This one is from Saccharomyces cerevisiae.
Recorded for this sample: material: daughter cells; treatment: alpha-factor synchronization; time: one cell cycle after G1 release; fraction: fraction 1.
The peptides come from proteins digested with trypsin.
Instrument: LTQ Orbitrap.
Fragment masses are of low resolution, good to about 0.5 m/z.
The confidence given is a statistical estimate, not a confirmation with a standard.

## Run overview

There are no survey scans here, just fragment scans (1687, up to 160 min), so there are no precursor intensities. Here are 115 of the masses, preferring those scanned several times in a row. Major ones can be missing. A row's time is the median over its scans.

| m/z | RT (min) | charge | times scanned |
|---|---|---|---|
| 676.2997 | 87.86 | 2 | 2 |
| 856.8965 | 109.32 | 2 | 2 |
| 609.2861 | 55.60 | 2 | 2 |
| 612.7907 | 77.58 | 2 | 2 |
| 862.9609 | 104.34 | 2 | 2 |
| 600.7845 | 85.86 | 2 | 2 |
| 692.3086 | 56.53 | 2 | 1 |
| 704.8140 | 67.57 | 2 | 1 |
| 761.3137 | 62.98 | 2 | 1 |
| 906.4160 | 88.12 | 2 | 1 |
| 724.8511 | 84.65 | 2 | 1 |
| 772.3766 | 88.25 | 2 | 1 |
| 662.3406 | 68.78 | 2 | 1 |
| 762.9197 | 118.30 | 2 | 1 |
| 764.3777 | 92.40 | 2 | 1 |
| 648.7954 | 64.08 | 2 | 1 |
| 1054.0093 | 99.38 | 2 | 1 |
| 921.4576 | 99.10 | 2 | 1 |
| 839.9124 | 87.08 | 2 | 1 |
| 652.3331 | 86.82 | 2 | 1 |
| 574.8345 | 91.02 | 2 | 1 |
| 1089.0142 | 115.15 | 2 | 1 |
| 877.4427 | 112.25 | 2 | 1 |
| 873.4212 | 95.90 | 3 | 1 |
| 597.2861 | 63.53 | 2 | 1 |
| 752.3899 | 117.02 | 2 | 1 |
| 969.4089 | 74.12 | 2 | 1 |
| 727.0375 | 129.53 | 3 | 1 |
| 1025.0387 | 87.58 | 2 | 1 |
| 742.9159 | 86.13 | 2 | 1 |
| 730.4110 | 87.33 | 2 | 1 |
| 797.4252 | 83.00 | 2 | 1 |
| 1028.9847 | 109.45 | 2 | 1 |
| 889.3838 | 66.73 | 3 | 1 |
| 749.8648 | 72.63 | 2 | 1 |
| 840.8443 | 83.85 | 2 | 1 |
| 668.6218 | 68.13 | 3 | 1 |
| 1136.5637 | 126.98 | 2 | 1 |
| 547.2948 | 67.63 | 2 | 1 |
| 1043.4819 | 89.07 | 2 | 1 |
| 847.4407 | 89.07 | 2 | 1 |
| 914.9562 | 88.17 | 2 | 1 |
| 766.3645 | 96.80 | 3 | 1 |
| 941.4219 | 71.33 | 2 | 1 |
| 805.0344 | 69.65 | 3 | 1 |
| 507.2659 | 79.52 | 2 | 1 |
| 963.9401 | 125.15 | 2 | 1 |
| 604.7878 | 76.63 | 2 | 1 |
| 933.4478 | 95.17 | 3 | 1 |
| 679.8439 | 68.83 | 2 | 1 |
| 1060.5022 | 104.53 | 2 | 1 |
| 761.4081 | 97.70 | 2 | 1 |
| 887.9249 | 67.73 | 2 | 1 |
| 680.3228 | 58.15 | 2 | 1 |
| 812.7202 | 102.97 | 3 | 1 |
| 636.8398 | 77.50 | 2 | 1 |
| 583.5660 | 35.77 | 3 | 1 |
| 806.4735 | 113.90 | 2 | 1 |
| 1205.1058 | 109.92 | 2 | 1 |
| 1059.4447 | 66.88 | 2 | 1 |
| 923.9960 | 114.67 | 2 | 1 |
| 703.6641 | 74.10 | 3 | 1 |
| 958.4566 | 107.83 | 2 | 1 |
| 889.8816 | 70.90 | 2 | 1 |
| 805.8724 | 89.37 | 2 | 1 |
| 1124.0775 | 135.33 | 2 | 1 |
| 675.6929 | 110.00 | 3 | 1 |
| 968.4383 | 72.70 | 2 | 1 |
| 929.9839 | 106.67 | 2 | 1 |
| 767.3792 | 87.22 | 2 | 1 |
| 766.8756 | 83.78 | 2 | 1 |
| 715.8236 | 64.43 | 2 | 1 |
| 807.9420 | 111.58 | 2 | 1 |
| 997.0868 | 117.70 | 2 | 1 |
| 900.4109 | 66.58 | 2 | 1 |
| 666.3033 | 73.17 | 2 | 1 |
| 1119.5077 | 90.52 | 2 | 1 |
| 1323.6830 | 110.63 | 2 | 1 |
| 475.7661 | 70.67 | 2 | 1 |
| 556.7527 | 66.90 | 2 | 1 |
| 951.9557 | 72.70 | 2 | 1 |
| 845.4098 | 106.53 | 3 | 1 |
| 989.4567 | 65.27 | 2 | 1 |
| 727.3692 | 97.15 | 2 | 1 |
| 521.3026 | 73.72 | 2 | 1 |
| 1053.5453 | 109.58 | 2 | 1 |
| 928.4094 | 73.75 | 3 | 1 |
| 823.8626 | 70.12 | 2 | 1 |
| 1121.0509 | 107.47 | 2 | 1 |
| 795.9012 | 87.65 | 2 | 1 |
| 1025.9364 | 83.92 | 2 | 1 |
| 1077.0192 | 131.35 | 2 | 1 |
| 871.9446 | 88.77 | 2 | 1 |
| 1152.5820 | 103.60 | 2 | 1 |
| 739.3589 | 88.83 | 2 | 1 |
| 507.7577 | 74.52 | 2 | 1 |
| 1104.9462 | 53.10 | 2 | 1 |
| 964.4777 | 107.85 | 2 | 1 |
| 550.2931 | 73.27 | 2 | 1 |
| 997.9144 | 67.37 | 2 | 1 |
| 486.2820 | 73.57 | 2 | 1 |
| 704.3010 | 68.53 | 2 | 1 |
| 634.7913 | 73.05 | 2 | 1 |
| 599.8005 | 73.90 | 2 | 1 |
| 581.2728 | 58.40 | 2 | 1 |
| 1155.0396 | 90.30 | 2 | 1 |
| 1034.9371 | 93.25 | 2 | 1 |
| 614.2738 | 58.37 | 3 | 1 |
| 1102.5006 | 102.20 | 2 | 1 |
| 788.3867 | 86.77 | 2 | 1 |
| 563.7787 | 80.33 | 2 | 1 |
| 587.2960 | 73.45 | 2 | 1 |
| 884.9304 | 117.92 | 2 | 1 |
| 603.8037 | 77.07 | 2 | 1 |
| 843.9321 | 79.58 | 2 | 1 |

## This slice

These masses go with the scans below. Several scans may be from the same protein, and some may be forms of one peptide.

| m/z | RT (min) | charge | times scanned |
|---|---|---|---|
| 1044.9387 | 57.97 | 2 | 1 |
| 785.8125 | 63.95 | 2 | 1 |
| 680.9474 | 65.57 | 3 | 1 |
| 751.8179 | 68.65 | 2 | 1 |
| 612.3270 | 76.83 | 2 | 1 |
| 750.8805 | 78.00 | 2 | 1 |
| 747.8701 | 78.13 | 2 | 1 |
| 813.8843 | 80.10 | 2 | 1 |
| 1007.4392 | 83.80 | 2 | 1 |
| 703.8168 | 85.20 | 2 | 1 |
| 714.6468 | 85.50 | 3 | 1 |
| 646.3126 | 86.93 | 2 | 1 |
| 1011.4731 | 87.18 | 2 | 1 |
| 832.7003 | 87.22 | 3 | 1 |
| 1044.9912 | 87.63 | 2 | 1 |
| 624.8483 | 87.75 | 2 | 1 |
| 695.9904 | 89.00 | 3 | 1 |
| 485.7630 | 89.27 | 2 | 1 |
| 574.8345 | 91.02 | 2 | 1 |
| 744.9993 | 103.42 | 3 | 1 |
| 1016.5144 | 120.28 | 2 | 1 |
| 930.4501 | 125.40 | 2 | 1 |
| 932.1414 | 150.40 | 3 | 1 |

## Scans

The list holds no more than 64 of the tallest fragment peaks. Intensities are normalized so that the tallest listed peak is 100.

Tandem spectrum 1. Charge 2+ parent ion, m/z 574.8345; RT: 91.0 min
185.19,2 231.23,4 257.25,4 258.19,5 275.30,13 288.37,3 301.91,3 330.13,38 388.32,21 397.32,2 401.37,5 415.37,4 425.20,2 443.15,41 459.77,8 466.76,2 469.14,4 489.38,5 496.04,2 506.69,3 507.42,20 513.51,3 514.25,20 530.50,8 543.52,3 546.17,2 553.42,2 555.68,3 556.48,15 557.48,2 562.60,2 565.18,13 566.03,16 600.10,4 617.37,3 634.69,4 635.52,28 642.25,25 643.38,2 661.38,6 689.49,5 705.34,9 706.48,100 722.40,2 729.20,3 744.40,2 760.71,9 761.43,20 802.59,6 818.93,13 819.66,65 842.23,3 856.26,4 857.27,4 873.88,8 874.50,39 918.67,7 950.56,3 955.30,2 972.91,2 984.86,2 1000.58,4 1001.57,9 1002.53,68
Interpreted peaks: 507.42 y4, 635.52 y5 +Q, 706.48 y6 +A, 819.66 y7 +I, 918.67 y8 +V, 231.23 b2 +DD, 330.13 b3 +V, 443.15 b4 +I, 514.25 b5 +A, 642.25 b6 +Q, 489.38 y4-H2O, 689.49 y6-NH3, 802.59 y7-NH3, 425.20 b4-H2O, 566.03 parent-H2O 2+, 643.38 b6 isotope
Best match: DDVIAQLIQK(+6.02) (99%)
Protein: Nucleolar protein 9 (NOP9, P47077)

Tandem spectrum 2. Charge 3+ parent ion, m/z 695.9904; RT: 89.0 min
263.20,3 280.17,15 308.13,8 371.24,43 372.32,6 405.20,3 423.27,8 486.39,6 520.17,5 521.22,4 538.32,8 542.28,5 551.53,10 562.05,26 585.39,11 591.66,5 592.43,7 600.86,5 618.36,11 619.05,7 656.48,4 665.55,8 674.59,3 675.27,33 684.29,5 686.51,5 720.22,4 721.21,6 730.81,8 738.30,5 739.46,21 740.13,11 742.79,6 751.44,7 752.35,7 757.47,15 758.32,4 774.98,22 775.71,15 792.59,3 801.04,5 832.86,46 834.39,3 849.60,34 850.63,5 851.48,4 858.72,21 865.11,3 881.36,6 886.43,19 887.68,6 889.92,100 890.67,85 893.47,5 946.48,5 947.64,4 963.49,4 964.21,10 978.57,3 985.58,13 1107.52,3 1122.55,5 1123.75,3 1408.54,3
Interpreted peaks: 371.24 y3 +PVR, 486.39 y4 +D, 585.39 y5 +V, 757.47 y7 +GD, 886.43 y8 +E, 985.58 y9 +V, 1122.55 y10 +H, 562.05 y10 2+, 618.36 y11 2+ +I, 675.27 y12 2+ +I, 774.98 y14 2+ +AE, 832.86 y15 2+ +D, 889.92 y16 2+ +D, 963.49 y17 2+ +F, 308.13 b2 +C(+57.02)F, 423.27 b3 +D, 538.32 b4 +D, 738.30 b6 +AE, 551.53 b9 2+ +IIH, 600.86 b10 2+ +V, 665.55 b11 2+ +E, 751.44 b13 2+ +GD, 801.04 b14 2+ +V, 858.72 b15 2+ +D, 405.20 b3-H2O, 520.17 b4-H2O, 720.22 b6-H2O, 946.48 b8-H2O, 542.28 b9-H2O 2+, 656.48 b11-H2O 2+, 849.60 b15-H2O 2+, 280.17 a2, 739.46 y13 2+ or y7-H2O, 372.32 y3 isotope, 758.32 y7 isotope, 1123.75 y10 isotope
Best match: C(+57.02)FDDAEIIHVEGDVDPVR (99%)
Protein: Obg-like ATPase 1 (OLA1, P38219)

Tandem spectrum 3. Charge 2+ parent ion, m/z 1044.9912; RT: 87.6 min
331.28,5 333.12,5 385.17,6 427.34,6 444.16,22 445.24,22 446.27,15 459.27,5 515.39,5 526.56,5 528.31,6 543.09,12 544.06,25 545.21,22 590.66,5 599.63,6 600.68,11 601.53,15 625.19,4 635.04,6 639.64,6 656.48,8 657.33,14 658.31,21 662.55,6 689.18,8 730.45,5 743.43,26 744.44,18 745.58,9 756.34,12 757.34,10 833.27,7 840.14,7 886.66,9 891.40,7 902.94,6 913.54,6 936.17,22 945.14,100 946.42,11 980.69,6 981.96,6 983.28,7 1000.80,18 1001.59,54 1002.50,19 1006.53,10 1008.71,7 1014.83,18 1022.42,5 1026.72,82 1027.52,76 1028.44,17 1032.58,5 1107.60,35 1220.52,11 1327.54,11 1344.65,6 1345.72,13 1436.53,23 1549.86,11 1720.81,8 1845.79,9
Interpreted peaks: 459.27 y4, 689.18 y6 +TE, 891.40 y8 +AM, 1006.53 y9 +D, 1107.60 y10 +T, 1220.52 y11 +I, 1436.53 y13 +DT, 1549.86 y14 +I, 1720.81 y16 +GN, 945.14 y18 2+ +PA, 980.69 y19 2+ +A, 1845.79 b18, 936.17 y18-H2O 2+, 625.19 a7
Best match: EAPAGNIDTITDAMTESQPK (99%)
Protein: Sister chromatid cohesion protein 1 (MCD1, Q12158)

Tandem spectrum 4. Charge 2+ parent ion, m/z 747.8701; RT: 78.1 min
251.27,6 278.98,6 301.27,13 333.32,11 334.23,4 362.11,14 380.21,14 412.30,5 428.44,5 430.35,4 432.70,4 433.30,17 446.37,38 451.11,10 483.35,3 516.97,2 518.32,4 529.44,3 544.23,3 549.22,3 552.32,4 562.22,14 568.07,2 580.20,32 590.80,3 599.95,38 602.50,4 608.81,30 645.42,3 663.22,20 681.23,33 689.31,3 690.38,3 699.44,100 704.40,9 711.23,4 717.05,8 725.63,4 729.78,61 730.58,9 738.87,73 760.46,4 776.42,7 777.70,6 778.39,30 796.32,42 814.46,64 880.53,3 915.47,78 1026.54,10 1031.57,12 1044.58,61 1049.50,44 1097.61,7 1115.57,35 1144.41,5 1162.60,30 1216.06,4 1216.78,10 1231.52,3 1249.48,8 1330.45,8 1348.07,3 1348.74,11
Interpreted peaks: 333.32 y3 +SVK, 446.37 y4 +L, 602.50 y6 +GV, 699.44 y7 +P, 814.46 y8 +D, 915.47 y9 +T, 1044.58 y10 +E, 1115.57 y11 +A, 1216.78 y12 +T, 608.81 y12 2+, 690.38 y13 2+ +Y, 278.98 b2 +DY, 380.21 b3 +T, 451.11 b4 +A, 580.20 b5 +E, 681.23 b6 +T, 796.32 b7 +D, 1049.50 b10 +PGV, 1162.60 b11 +L, 1249.48 b12 +S, 1348.74 b13 +V, 428.44 y4-H2O, 1026.54 y10-H2O, 1097.61 y11-H2O, 599.95 y12-H2O 2+, 362.11 b3-H2O, 433.30 b4-H2O, 562.22 b5-H2O, 663.22 b6-H2O, 778.39 b7-H2O, 1031.57 b10-H2O, 1231.52 b12-H2O, 251.27 a2, 552.32 a5, 738.87 parent-H2O 2+
Best match: DYTAETDPGVLSVK (99%)
Protein: Transaldolase NQM1 (NQM1, P53228)

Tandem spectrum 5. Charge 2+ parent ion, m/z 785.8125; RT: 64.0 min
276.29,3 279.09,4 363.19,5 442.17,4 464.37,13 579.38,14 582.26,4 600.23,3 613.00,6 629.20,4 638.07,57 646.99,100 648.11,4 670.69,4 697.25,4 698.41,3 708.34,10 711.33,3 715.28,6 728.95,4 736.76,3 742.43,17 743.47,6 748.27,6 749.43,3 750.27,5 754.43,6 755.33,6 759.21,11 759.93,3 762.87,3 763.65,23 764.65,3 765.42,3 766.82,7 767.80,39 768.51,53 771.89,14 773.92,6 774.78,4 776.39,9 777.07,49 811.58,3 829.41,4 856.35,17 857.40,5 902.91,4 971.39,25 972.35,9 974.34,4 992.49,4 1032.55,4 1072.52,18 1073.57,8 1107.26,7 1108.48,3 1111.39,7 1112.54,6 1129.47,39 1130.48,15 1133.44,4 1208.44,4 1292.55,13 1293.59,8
Interpreted peaks: 276.29 y2 +EK, 363.19 y3 +S, 464.37 y4 +T, 579.38 y5 +D, 742.43 y6 +Y, 856.35 y7 +N, 971.39 y8 +D, 1072.52 y9 +T, 1129.47 y10 +G, 1292.55 y11 +Y, 646.99 y11 2+, 279.09 b2 +YD, 442.17 b3 +Y, 600.23 b5 +GT, 715.28 b6 +D, 829.41 b7 +N, 992.49 b8 +Y, 1208.44 b10 +DT, 1111.39 y10-H2O, 638.07 y11-H2O 2+, 582.26 b5-H2O, 697.25 b6-H2O, 974.34 b8-H2O, 777.07 parent-H2O 2+, 743.47 y6 isotope, 857.40 y7 isotope, 972.35 y8 isotope, 1073.57 y9 isotope, 1130.48 y10 isotope, 1293.59 y11 isotope
Best match: YDYGTDNYDTSEK (99%)
Protein: Polyphosphatidylinositol phosphatase INP52 (INP52, P50942)

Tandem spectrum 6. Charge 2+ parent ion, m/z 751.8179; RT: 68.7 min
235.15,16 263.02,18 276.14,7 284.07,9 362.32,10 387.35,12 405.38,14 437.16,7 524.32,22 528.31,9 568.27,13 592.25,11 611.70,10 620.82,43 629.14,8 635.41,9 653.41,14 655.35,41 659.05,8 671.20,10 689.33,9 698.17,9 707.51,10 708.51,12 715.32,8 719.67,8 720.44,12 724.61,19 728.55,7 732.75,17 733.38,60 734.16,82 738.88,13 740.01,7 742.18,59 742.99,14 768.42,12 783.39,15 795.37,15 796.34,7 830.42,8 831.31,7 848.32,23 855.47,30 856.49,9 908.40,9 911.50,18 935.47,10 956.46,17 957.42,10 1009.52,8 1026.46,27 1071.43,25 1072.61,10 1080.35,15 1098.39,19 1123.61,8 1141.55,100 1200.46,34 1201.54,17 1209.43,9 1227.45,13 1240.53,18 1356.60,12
Interpreted peaks: 276.14 y2 +EK, 568.27 y4 +YE, 655.35 y5 +S, 783.39 y6 +Q, 911.50 y7 +Q, 1026.46 y8 +D, 1141.55 y9 +D, 1240.53 y10 +V, 620.82 y10 2+, 263.02 b2 +DF, 362.32 b3 +V, 592.25 b5 +DD, 720.44 b6 +Q, 848.32 b7 +Q, 935.47 b8 +S, 1098.39 b9 +Y, 1227.45 b10 +E, 1356.60 b11 +E, 1009.52 y8-NH3, 1123.61 y9-H2O, 830.42 b7-H2O, 1080.35 b9-H2O, 1209.43 b10-H2O, 235.15 a2
Best match: DFVDDQQSYEEK (99%)
Protein: Protein SGM1 (SGM1, P47166)

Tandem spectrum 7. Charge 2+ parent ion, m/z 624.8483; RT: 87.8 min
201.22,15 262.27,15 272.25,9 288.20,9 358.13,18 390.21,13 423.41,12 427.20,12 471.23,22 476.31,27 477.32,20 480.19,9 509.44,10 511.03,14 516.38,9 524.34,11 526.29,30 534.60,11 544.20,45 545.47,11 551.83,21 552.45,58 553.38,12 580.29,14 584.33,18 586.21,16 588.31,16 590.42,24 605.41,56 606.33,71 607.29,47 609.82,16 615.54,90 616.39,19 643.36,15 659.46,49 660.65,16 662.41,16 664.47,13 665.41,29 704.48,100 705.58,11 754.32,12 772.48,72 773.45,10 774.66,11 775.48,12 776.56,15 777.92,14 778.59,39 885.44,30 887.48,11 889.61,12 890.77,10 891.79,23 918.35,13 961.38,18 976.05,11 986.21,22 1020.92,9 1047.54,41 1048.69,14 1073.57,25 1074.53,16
Interpreted peaks: 423.41 y3 +ELR(+6.02), 665.41 y5 +NQ, 778.59 y6 +I, 511.03 y8 2+ +EI, 358.13 b3 +DLE, 471.23 b4 +I, 584.33 b5 +I, 201.22 a2, 615.54 parent-H2O 2+
Best match: DLEIINQELR(+6.02) (95%)
Protein: Obg-like ATPase 1 (OLA1, P38219)

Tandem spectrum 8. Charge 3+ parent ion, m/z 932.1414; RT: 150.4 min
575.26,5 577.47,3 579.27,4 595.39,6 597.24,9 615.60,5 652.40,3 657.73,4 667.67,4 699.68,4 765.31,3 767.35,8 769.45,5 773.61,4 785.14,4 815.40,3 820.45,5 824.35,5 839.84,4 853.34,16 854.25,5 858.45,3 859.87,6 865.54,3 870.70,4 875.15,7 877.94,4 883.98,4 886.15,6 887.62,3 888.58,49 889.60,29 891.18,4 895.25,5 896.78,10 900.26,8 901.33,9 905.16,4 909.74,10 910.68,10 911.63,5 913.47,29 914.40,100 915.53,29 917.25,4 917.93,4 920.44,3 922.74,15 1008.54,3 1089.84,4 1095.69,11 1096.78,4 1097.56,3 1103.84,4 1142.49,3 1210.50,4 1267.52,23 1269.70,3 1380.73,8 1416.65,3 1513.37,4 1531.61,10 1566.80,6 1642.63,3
Interpreted peaks: 865.54 y9, 914.40 y18 2+, 1380.73 b12, 1267.52 b11 or y24 2+
Best match: FLDDLRHADALIHVVDVSGTTDAEGK (25%)
Protein: Uncharacterized GTP-binding protein YGR210C (YGR210C, P42942), if the peptide is right

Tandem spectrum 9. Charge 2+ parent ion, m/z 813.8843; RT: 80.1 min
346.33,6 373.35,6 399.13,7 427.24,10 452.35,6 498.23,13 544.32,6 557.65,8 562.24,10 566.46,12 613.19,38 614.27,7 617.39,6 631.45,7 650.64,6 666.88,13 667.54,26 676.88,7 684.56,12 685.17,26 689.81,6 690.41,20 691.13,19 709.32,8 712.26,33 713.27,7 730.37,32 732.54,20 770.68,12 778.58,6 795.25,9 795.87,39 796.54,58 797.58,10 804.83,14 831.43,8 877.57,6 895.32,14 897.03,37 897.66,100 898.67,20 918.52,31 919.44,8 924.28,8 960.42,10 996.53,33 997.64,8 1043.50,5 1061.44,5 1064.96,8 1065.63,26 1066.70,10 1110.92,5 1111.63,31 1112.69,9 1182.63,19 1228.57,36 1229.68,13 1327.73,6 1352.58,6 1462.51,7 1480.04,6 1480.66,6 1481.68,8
Interpreted peaks: 452.35 y4, 566.46 y5 +N, 667.54 y6 +T, 796.54 y7 +E, 897.66 y8 +T, 996.53 y9 +V, 1111.63 y10 +D, 1182.63 y11 +A, 685.17 y12 2+ +W, 631.45 b5, 730.37 b6 +V, 831.43 b7 +T, 960.42 b8 +E, 1061.44 b9 +T, 778.58 y7-H2O, 1480.66 y13-NH3, 427.24 b3-H2O, 498.23 b4-H2O, 613.19 b5-H2O, 712.26 b6-H2O, 1043.50 b9-H2O, 804.83 parent-H2O 2+, 614.27 b5-H2O isotope, 713.27 b6-H2O isotope, 797.58 y7 isotope, 898.67 y8 isotope, 997.64 y9 isotope, 1112.69 y10 isotope
Best match: EEWADVTETNDALK(+6.02) (99%)
Protein: Synaptobrevin homolog YKT6 (YKT6, P36015)

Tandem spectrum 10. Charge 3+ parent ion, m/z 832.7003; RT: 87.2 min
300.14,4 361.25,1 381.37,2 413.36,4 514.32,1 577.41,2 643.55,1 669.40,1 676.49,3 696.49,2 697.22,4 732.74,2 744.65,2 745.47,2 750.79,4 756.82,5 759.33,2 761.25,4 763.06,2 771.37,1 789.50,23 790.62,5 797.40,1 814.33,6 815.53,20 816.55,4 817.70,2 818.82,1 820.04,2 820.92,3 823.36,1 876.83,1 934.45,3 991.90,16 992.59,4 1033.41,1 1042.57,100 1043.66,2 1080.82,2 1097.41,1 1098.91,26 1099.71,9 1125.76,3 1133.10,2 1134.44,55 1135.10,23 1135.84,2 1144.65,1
Interpreted peaks: 934.45 y17 2+, 991.90 y18 2+ +D, 1042.57 y19 2+ +T, 1098.91 y20 2+ +I, 1134.44 y21 2+ +A, 756.82 y21 3+, 300.14 b3 +DIA, 413.36 b4 +I, 744.65 b7 +TDD, 1125.76 y21-H2O 2+
Best match: DIAITDDEVMMDSDEGSGLDPHK(+6.02) (90%)
Protein: Congo red hypersensitive protein 2 (UTR2, P32623)

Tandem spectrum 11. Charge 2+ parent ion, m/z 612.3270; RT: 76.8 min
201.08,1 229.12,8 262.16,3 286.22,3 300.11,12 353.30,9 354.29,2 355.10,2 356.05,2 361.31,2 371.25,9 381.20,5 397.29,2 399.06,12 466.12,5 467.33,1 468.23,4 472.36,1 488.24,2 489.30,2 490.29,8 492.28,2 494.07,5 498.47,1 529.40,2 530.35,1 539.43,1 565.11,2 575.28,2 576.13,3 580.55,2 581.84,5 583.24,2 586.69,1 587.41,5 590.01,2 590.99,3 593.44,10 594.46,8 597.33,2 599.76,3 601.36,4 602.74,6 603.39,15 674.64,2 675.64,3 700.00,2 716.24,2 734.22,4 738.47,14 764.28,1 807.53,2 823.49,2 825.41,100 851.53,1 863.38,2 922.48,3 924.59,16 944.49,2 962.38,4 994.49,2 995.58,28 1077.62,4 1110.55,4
Interpreted peaks: 738.47 y6, 825.41 y7 +S, 924.59 y8 +V, 995.58 y9 +A, 1110.55 y10 +D, 229.12 b2 +ID, 300.11 b3 +A, 399.06 b4 +V, 381.20 b4-H2O, 468.23 b5-H2O, 371.25 a4, 603.39 parent-H2O 2+
Best match: IDAVSLEEVDK(+6.02) (99%)
Protein: Ribosome-interacting GTPase 2 (RBG2, P53295)

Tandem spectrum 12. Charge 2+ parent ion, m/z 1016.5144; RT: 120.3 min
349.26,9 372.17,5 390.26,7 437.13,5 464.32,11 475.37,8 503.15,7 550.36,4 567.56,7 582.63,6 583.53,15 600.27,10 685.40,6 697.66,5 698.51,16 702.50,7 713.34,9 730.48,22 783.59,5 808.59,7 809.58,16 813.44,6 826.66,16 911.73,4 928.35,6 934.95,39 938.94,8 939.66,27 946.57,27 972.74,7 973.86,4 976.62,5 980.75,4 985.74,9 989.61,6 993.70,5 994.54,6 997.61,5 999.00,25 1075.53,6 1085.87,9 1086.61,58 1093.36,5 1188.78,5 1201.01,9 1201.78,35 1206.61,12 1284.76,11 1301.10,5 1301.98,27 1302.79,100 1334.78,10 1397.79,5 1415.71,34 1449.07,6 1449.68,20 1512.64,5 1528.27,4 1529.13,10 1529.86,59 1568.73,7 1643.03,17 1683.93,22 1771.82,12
Interpreted peaks: 583.53 y5, 698.51 y6 +D, 826.66 y7 +Q, 939.66 y8 +I, 1086.61 y9 +F, 1201.78 y10 +D, 1302.79 y11 +T, 1415.71 y12 +I, 1529.86 y13 +N, 1643.03 y14 +I, 1771.82 y15 +E, 934.95 y16 2+ +P, 390.26 b3 +YPE, 730.48 b6 +INI, 946.57 b8 +TD, 1206.61 b10 +FI, 1334.78 b11 +Q, 1449.68 b12 +D, 808.59 y7-H2O, 809.58 y7-NH3, 1284.76 y11-H2O, 1397.79 y12-H2O, 372.17 b3-H2O, 600.27 b5-NH3, 713.34 b6-NH3, 813.44 b7-H2O, 1075.53 b9-H2O, 1188.78 b10-H2O, 475.37 a4, 702.50 a6
Best match: YPEINITDFIQDLDTTK(+6.02) (99%)
Protein: DNA ligase 1 (CDC9, P04819)

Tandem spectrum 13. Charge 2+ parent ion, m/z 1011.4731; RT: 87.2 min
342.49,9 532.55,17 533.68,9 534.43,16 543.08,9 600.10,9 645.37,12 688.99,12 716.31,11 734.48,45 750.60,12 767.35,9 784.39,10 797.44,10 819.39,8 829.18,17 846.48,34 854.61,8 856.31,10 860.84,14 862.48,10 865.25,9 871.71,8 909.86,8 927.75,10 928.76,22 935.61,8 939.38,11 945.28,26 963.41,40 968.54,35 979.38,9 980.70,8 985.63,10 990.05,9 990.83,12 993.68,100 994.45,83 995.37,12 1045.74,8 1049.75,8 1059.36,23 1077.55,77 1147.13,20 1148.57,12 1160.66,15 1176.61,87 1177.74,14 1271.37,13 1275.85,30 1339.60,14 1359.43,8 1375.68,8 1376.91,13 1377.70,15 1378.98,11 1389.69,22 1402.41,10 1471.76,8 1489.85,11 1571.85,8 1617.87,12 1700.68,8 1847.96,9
Interpreted peaks: 534.43 y4, 734.48 y6 +SL, 862.48 y7 +Q, 963.41 y8 +T, 1077.55 y9 +N, 1176.61 y10 +V, 1275.85 y11 +V, 1389.69 y12 +N, 846.48 b7, 1160.66 b10 +VNT, 1375.68 b12 +QS, 1617.87 b14 +LE, 1847.96 b16 +DD, 716.31 y6-H2O, 750.60 y13-H2O 2+, 1471.76 b13-NH3, 1177.74 y10 isotope
Best match: LDEFQNVVNTQSLEDDR (99%)
Protein: eIF-2-alpha kinase GCN2 (GCN2, P15442)

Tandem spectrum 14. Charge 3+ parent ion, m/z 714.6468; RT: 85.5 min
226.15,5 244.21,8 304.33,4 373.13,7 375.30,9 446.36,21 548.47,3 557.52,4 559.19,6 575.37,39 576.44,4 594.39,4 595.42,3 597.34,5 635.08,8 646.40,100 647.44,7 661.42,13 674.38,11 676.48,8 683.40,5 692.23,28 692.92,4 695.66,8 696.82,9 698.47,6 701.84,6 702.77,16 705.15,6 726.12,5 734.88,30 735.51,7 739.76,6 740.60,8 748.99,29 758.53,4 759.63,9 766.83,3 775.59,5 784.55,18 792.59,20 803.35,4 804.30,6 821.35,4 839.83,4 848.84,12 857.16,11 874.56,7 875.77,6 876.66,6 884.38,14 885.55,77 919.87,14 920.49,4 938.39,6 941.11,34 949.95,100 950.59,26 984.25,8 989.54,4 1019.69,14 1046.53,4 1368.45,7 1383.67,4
Interpreted peaks: 304.33 y2 +ER, 375.30 y3 +A, 446.36 y4 +A, 575.37 y5 +E, 646.40 y6 +A, 759.63 y7 +I, 874.56 y8 +D, 989.54 y9 +D, 1046.53 y10 +G, 597.34 y11 2+ +F, 661.42 y12 2+ +K, 734.88 y13 2+ +F, 792.59 y14 2+ +D, 857.16 y15 2+ +E, 885.55 y16 2+ +G, 949.95 y17 2+ +E, 244.21 b2 +NE, 373.13 b3 +E, 559.19 b5 +GE, 674.38 b6 +D, 821.35 b7 +F, 635.08 b11 2+, 1383.67 b12 +D, 692.23 b12 2+, 748.99 b13 2+ +I, 784.55 b14 2+ +A, 848.84 b15 2+ +E, 884.38 b16 2+ +A, 919.87 b17 2+ +A, 941.11 y17-H2O 2+, 226.15 b2-H2O, 803.35 b7-H2O, 804.30 b7-NH3, 683.40 b12-H2O 2+, 576.44 y5 isotope, 647.44 y6 isotope
Best match: NEEGEDFKFGDDIAEAAER (99%)
Protein: Asparagine--tRNA ligase, cytoplasmic (DED81, P38707)

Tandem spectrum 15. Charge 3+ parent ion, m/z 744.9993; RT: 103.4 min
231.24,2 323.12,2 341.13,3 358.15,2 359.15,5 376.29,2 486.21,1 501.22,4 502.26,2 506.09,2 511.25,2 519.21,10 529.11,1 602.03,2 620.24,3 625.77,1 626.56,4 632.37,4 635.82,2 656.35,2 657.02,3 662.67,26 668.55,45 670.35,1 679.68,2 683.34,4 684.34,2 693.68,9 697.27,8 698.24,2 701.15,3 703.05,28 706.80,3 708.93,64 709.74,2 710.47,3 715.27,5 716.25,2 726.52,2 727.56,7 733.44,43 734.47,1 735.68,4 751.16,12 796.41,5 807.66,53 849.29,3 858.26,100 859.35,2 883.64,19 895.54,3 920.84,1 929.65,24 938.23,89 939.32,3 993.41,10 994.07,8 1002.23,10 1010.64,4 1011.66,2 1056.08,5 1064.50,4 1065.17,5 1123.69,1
Interpreted peaks: 683.34 y5, 796.41 y6 +I, 895.54 y7 +V, 1010.64 y8 +D, 693.68 y11 2+ +DFI, 751.16 y12 2+ +D, 807.66 y13 2+ +I, 858.26 y14 2+ +T, 938.23 y15 2+ +C(+57.02), 1002.23 y16 2+ +Q, 668.55 y16 3+, 231.24 b2 +DD, 359.15 b3 +Q, 519.21 b4 +C(+57.02), 620.24 b5 +T, 733.44 b6 +I, 341.13 b3-H2O, 715.27 b6-H2O, 710.47 b12-H2O 2+, 684.34 y5 isotope, 716.25 b6-H2O isotope, 734.47 b6 isotope, 1011.66 y8 isotope
Best match: DDQC(+57.02)TIDDFIDVINEQHR (99%)
Protein: Ribosome-interacting GTPase 2 (RBG2, P53295)

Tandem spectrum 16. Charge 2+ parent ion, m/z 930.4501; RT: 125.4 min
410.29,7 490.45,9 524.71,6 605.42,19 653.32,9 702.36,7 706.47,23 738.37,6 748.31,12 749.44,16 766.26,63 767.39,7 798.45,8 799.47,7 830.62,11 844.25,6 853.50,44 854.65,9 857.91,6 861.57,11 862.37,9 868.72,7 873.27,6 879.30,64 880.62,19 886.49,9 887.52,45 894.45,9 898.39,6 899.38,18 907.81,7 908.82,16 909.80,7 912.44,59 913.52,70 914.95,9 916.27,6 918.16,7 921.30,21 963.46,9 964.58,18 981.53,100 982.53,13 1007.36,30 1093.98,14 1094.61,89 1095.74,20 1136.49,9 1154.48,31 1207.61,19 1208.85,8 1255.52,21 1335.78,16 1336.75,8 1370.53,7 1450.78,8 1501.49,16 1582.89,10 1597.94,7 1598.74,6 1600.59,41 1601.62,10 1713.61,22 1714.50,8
Interpreted peaks: 490.45 y4, 605.42 y5 +D, 706.47 y6 +T, 853.50 y7 +F, 981.53 y8 +Q, 1094.61 y9 +I, 1207.61 y10 +I, 1335.78 y11 +Q, 1450.78 y12 +D, 1597.94 y13 +F, 873.27 y14 2+ +M(+15.99), 410.29 b3 +DM(+15.99)F, 653.32 b5 +DQ, 766.26 b6 +I, 879.30 b7 +I, 1007.36 b8 +Q, 1154.48 b9 +F, 1255.52 b10 +T, 1370.53 b11 +D, 1501.49 b12 +M, 1600.59 b13 +V, 1713.61 b14 +I, 963.46 y8-H2O, 964.58 y8-NH3, 748.31 b6-H2O, 1136.49 b9-H2O, 738.37 a6, 921.30 parent-H2O 2+, 767.39 b6 isotope, 854.65 y7 isotope, 982.53 y8 isotope, 1095.74 y9 isotope, 1336.75 y11 isotope, 1601.62 b13 isotope, 1714.50 b14 isotope
Best match: DM(+15.99)FDQIIQFTDMVIK (99%)
Protein: Importin subunit beta-3 (PSE1, P32337)

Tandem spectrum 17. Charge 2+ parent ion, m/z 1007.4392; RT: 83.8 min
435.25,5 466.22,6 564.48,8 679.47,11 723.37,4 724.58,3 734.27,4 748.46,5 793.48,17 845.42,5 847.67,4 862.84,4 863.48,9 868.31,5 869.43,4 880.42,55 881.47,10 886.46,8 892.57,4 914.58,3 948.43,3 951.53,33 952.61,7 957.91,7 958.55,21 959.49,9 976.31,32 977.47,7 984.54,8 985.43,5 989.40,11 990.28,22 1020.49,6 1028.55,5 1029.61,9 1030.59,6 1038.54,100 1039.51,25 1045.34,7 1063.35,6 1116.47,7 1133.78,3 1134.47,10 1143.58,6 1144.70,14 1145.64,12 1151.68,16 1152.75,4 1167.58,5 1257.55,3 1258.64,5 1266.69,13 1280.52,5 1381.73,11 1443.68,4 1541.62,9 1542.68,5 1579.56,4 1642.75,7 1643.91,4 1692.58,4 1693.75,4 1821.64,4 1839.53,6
Interpreted peaks: 435.25 y3 +LFR, 564.48 y4 +E, 679.47 y5 +D, 793.48 y6 +N, 880.42 y7 +S, 951.53 y8 +A, 1038.54 y9 +S, 1151.68 y10 +I, 1266.69 y11 +D, 1381.73 y12 +D, 1541.62 y13 +C(+57.02), 1642.75 y14 +T, 886.46 y15 2+ +E, 748.46 b6, 976.31 b8 +DI, 1134.47 b10 +SA, 1579.56 b14, 1020.49 y9-H2O, 1133.78 y10-H2O, 845.42 b7-H2O, 958.55 b8-H2O, 1116.47 b10-H2O, 948.43 a8, 863.48 b7 or y7-NH3, 881.47 y7 isotope, 952.61 y8 isotope, 959.49 b8-H2O isotope, 977.47 b8 isotope, 1039.51 y9 isotope, 1152.75 y10 isotope, 1542.68 y13 isotope, 1643.91 y14 isotope
Best match: LEETC(+57.02)DDISASNDELFR (99%)
Protein: T-complex protein 1 subunit epsilon (CCT5, P40413)

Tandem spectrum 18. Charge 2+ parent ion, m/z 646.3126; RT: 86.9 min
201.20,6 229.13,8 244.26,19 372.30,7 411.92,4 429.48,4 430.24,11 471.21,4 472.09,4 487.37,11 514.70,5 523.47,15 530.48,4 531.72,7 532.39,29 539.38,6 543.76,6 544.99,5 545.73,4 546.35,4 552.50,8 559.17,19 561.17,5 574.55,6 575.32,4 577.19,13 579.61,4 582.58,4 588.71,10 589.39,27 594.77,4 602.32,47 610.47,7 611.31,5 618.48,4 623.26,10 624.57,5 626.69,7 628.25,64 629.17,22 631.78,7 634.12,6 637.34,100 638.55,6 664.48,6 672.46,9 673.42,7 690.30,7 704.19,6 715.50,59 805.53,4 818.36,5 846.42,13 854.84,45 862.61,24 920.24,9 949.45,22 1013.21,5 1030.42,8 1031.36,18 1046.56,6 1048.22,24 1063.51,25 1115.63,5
Interpreted peaks: 244.26 y2 +PK, 372.30 y3 +Q, 487.37 y4 +D, 602.32 y5 +D, 715.50 y6 +L, 862.61 y7 +F, 949.45 y8 +S, 1063.51 y9 +N, 532.39 y9 2+, 588.71 y10 2+ +L, 229.13 b2 +DL, 430.24 b4 +NS, 577.19 b5 +F, 690.30 b6 +L, 805.53 b7 +D, 920.24 b8 +D, 1046.56 y9-NH3, 523.47 y9-H2O 2+, 559.17 b5-H2O, 672.46 b6-H2O, 1030.42 b9-H2O, 1031.36 b9-NH3, 201.20 a2, 637.34 parent-H2O 2+
Best match: DLNSFLDDQPK (99%)
Protein: [NU+] prion formation protein 1 (NEW1, Q08972)

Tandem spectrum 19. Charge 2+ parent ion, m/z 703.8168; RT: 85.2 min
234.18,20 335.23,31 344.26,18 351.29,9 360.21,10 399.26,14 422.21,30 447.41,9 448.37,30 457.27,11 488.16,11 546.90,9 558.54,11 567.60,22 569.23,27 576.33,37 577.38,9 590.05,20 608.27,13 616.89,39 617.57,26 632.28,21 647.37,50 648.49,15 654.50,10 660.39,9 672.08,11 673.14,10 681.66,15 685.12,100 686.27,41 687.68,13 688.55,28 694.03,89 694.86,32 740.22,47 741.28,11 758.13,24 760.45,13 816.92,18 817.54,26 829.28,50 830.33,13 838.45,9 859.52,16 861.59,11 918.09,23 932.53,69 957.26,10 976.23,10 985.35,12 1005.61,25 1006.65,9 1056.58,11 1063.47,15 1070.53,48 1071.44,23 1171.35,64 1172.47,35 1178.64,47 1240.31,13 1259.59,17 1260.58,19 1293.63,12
Interpreted peaks: 688.55 y6, 817.54 y7 +E, 932.53 y8 +D, 1063.47 y9 +M, 1178.64 y10 +D, 1293.63 y11 +D, 647.37 y11 2+, 344.26 b3 +IDD, 457.27 b4-H2O, 447.41 a4, 590.05 y10 2+ or b5
Best match: IDDMDELM(+15.99)AGFK(+6.02) (99%)
Protein: Asparagine--tRNA ligase, cytoplasmic (DED81, P38707)

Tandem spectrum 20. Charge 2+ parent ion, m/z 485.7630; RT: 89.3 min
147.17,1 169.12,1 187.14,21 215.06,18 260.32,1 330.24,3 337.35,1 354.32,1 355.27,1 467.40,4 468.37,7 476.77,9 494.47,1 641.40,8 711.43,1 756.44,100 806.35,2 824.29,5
Interpreted peaks: 641.40 y5, 756.44 y6 +D, 215.06 b2 +DV, 330.24 b3 +D, 187.14 a2, 476.77 parent-H2O 2+
Best match: DVDFDLIK(+6.02) (75%)
Protein: T-complex protein 1 subunit epsilon (CCT5, P40413), if the peptide is right

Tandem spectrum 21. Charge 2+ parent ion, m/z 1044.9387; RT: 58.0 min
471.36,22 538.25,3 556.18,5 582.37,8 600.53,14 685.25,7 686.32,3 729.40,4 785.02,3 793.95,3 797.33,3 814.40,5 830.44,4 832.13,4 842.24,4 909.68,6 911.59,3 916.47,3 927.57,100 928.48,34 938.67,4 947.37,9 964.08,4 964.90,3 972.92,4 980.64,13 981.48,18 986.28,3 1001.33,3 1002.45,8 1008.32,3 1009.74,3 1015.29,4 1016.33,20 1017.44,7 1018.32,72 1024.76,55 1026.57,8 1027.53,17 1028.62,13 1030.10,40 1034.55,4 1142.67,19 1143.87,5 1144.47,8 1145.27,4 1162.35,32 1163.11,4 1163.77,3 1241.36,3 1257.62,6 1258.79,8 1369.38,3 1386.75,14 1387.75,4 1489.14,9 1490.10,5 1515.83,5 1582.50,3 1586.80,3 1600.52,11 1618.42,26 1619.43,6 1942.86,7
Interpreted peaks: 471.36 y4, 600.53 y5 +E, 729.40 y6 +E, 830.44 y7 +T, 927.57 y8 +P, 1142.67 y10 +SQ, 1257.62 y11 +D, 1386.75 y12 +E, 1515.83 y13 +E, 1586.80 y14 +A, 793.95 y14 2+, 980.64 y17 2+ +EED, 947.37 b8, 1034.55 b9 +S, 1162.35 b10 +Q, 582.37 y5-H2O, 909.68 y8-H2O, 556.18 b5-H2O, 685.25 b6-H2O, 814.40 b7-H2O, 1016.33 b9-H2O, 1144.47 b10-H2O, 1600.52 b14-H2O, 928.48 y8 isotope, 1017.44 b9-H2O isotope, 1387.75 y12 isotope
Best match: EEEDAEEDSQPTEEPVQK (99%)
Protein: Box C/D snoRNA protein 1 (BCD1, P38772)

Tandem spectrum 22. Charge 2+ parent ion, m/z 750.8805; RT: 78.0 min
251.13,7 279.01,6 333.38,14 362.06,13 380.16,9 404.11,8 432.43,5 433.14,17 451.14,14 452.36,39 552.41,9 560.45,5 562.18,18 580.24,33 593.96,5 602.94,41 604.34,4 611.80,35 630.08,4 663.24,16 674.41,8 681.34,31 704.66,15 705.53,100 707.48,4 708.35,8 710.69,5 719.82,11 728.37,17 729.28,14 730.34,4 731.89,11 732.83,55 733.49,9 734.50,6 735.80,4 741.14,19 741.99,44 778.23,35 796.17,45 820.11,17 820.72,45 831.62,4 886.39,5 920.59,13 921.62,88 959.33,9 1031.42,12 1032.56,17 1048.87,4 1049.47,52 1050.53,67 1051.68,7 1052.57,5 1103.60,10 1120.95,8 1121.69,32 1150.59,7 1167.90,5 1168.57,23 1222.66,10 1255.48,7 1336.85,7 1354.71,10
Compared with scan 4, the neutral mass is about 6.02 Da heavier. The peaks in common include scan 4's b2, b3, b4, b5, b6 and b10. Moved by the same mass: scan 4's y4 to 452.36, y7 to 705.53, y8 to 820.72, y9 to 921.62, y10 to 1050.53.
Interpreted peaks: 452.36 y4, 705.53 y7 +PGV, 820.72 y8 +D, 921.62 y9 +T, 1050.53 y10 +E, 1121.69 y11 +A, 1222.66 y12 +T, 611.80 y12 2+, 279.01 b2 +DY, 380.16 b3 +T, 451.14 b4 +A, 580.24 b5 +E, 681.34 b6 +T, 1049.47 b10, 1103.60 y11-H2O, 362.06 b3-H2O, 433.14 b4-H2O, 562.18 b5-H2O, 663.24 b6-H2O, 1031.42 b10-H2O, 251.13 a2, 552.41 y11-H2O 2+ or a5, 741.99 parent-H2O 2+, 1051.68 y10 isotope
Best match: DYTAETDPGVLSVK(+6.02) (99%)
Protein: Transaldolase NQM1 (NQM1, P53228)

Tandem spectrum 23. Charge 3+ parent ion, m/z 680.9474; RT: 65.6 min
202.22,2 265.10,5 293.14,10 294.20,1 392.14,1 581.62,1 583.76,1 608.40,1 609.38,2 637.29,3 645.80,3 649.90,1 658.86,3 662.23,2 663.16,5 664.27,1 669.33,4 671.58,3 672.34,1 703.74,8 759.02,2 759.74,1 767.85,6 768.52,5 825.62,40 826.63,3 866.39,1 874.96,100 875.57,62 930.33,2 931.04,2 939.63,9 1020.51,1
Interpreted peaks: 645.80 y10 2+, 703.74 y11 2+ +D, 767.85 y12 2+ +E, 825.62 y13 2+ +D, 874.96 y14 2+ +V, 939.63 y15 2+ +E, 293.14 b2 +YE, 265.10 a2
Best match: YEVDEDEEIDDEDNRR (90%)
Protein: Phosphatase PSR1 (PSR1, Q07800)

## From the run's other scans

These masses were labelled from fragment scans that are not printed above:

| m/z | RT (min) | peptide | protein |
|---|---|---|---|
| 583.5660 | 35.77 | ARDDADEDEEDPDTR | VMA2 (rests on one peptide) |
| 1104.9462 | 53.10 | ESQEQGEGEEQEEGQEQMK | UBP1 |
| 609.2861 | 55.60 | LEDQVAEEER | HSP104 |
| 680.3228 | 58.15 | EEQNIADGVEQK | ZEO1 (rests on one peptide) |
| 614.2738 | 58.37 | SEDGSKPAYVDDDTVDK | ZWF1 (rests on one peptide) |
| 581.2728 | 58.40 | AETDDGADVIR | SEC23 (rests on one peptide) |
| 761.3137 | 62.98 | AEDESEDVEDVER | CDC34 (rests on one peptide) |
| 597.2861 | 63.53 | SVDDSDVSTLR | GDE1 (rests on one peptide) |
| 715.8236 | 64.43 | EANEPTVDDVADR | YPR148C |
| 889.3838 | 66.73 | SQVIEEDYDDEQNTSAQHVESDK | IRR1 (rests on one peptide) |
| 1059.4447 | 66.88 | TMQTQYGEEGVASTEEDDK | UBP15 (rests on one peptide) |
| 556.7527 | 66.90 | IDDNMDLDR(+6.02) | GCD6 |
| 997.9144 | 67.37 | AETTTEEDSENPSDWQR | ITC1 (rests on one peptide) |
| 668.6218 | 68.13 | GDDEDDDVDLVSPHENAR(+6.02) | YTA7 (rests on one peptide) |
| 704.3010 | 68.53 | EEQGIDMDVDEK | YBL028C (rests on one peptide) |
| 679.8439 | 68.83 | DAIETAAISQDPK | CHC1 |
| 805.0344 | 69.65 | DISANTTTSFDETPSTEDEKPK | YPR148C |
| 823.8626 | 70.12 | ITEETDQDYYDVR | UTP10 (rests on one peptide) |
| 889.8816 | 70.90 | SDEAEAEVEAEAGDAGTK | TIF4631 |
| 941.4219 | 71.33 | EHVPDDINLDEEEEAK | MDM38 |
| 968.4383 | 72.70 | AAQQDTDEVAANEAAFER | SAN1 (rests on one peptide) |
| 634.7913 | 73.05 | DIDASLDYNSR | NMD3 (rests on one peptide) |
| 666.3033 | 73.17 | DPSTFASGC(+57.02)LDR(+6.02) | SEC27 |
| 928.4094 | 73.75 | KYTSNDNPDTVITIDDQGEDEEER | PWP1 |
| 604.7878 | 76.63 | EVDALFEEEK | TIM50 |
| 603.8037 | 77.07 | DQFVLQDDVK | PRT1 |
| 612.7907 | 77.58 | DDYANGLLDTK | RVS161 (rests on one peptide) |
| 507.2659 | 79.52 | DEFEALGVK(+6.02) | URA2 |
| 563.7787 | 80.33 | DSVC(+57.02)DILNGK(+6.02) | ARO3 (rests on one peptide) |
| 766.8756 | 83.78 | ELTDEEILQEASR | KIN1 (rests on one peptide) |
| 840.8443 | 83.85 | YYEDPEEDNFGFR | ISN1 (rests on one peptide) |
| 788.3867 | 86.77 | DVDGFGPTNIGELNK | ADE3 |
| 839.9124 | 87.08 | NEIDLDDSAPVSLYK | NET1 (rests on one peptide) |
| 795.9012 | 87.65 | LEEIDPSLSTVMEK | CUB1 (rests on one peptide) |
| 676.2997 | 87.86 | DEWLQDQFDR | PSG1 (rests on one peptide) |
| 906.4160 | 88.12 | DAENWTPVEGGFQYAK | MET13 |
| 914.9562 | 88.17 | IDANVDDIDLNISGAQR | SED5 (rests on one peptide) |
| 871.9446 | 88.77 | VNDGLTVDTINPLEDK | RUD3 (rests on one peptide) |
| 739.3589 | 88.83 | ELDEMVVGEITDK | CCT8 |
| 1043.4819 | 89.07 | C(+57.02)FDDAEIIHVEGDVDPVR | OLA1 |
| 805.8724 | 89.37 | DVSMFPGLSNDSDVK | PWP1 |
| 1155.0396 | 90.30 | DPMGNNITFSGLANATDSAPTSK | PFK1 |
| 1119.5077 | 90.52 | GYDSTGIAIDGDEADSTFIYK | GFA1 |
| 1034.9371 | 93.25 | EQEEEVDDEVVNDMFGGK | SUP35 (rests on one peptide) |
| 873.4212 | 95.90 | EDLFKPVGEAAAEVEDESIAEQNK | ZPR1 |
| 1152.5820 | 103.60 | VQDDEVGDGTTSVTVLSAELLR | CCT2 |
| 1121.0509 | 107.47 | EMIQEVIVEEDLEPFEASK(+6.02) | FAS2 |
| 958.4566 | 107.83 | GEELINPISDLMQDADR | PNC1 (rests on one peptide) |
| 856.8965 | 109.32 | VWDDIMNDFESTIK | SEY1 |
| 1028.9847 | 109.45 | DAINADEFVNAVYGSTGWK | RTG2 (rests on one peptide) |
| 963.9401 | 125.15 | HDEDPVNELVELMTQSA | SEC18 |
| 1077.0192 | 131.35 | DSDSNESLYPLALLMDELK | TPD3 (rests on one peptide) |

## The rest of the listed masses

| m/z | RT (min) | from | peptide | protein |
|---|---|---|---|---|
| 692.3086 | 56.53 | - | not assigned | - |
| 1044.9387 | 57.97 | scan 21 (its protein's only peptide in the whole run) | EEEDAEEDSQPTEEPVQK | BCD1 (rests on one peptide) |
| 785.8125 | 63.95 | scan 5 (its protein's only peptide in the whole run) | YDYGTDNYDTSEK | INP52 (rests on one peptide) |
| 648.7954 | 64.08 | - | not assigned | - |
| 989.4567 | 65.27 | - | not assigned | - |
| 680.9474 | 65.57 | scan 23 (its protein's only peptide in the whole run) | YEVDEDEEIDDEDNRR | PSR1 (rests on one peptide) |
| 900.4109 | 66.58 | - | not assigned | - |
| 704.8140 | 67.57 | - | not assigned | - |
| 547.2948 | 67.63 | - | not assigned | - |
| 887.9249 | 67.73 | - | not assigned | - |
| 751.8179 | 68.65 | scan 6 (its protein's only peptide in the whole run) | DFVDDQQSYEEK | SGM1 (rests on one peptide) |
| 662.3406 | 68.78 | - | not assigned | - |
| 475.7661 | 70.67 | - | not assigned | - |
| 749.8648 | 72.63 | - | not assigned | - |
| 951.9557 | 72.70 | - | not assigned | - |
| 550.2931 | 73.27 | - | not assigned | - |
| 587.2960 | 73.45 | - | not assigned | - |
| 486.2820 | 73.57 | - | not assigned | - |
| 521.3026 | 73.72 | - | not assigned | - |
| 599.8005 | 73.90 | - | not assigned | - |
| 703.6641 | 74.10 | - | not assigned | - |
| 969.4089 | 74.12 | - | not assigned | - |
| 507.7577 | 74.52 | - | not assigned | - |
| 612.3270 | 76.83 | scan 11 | IDAVSLEEVDK(+6.02) | RBG2 |
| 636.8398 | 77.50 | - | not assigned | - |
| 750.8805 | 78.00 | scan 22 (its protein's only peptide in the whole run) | DYTAETDPGVLSVK(+6.02) | NQM1 (rests on one peptide) |
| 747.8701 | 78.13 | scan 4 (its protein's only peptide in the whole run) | DYTAETDPGVLSVK | NQM1 (rests on one peptide) |
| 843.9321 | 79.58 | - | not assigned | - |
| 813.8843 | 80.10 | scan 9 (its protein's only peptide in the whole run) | EEWADVTETNDALK(+6.02) | YKT6 (rests on one peptide) |
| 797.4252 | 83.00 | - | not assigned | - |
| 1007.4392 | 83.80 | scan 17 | LEETC(+57.02)DDISASNDELFR | CCT5 |
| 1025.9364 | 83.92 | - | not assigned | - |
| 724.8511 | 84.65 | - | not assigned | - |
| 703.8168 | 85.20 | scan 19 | IDDMDELM(+15.99)AGFK(+6.02) | DED81 |
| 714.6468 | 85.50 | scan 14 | NEEGEDFKFGDDIAEAAER | DED81 |
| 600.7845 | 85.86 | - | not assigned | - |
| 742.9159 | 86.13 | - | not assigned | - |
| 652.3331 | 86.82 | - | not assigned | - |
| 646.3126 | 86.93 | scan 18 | DLNSFLDDQPK | NEW1 |
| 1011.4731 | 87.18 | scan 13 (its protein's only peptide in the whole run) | LDEFQNVVNTQSLEDDR | GCN2 (rests on one peptide) |
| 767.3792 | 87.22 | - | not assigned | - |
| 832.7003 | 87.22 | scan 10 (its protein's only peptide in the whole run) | DIAITDDEVMMDSDEGSGLDPHK(+6.02) | UTR2 (rests on one peptide) |
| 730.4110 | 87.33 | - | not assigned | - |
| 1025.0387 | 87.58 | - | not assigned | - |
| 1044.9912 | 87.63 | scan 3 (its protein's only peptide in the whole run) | EAPAGNIDTITDAMTESQPK | MCD1 (rests on one peptide) |
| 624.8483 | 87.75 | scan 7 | DLEIINQELR(+6.02) | OLA1 |
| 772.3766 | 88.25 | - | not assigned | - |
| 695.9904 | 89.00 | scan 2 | C(+57.02)FDDAEIIHVEGDVDPVR | OLA1 |
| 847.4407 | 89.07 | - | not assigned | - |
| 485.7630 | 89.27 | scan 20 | DVDFDLIK(+6.02) (uncertain) | CCT5, if the peptide is right |
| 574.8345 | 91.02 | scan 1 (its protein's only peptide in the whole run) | DDVIAQLIQK(+6.02) | NOP9 (rests on one peptide) |
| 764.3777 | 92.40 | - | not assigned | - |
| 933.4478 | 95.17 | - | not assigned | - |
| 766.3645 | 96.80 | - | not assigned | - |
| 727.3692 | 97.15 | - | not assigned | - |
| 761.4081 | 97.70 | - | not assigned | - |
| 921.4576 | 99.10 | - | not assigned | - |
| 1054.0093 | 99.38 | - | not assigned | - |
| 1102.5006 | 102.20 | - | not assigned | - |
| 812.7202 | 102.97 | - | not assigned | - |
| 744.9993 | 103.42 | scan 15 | DDQC(+57.02)TIDDFIDVINEQHR | RBG2 |
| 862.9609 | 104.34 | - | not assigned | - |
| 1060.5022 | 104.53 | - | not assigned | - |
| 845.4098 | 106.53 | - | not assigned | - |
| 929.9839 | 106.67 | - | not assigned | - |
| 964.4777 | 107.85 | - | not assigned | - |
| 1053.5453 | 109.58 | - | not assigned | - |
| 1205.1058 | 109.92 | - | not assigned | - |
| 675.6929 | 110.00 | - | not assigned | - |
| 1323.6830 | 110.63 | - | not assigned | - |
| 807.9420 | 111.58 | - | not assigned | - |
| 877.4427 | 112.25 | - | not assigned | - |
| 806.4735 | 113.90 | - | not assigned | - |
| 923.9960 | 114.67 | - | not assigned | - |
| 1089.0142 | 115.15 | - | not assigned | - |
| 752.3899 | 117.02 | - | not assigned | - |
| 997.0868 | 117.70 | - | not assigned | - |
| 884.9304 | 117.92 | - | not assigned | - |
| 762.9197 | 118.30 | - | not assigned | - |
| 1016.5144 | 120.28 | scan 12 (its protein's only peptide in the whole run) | YPEINITDFIQDLDTTK(+6.02) | CDC9 (rests on one peptide) |
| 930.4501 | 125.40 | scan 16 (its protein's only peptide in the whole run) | DM(+15.99)FDQIIQFTDMVIK | PSE1 (rests on one peptide) |
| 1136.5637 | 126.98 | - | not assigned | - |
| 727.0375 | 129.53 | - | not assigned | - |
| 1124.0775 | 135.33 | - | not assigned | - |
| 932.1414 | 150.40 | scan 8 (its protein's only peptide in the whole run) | FLDDLRHADALIHVVDVSGTTDAEGK (only a guess) | YGR210C, if the peptide is right (rests on one peptide) |

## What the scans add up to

- Scans 2 and 7: 2 peptides of Obg-like ATPase 1 (OLA1, P38219). These scans cover residues 126-153 of its 394 residues.
- Scans 11 and 15: 2 peptides of Ribosome-interacting GTPase 2 (RBG2, P53295). These scans cover residues 223-240 and 252-262 of its 368 residues.
- Scans 14 and 19: 2 peptides of Asparagine--tRNA ligase, cytoplasmic (DED81, P38707). These scans cover residues 413-431 and 485-496 of its 554 residues.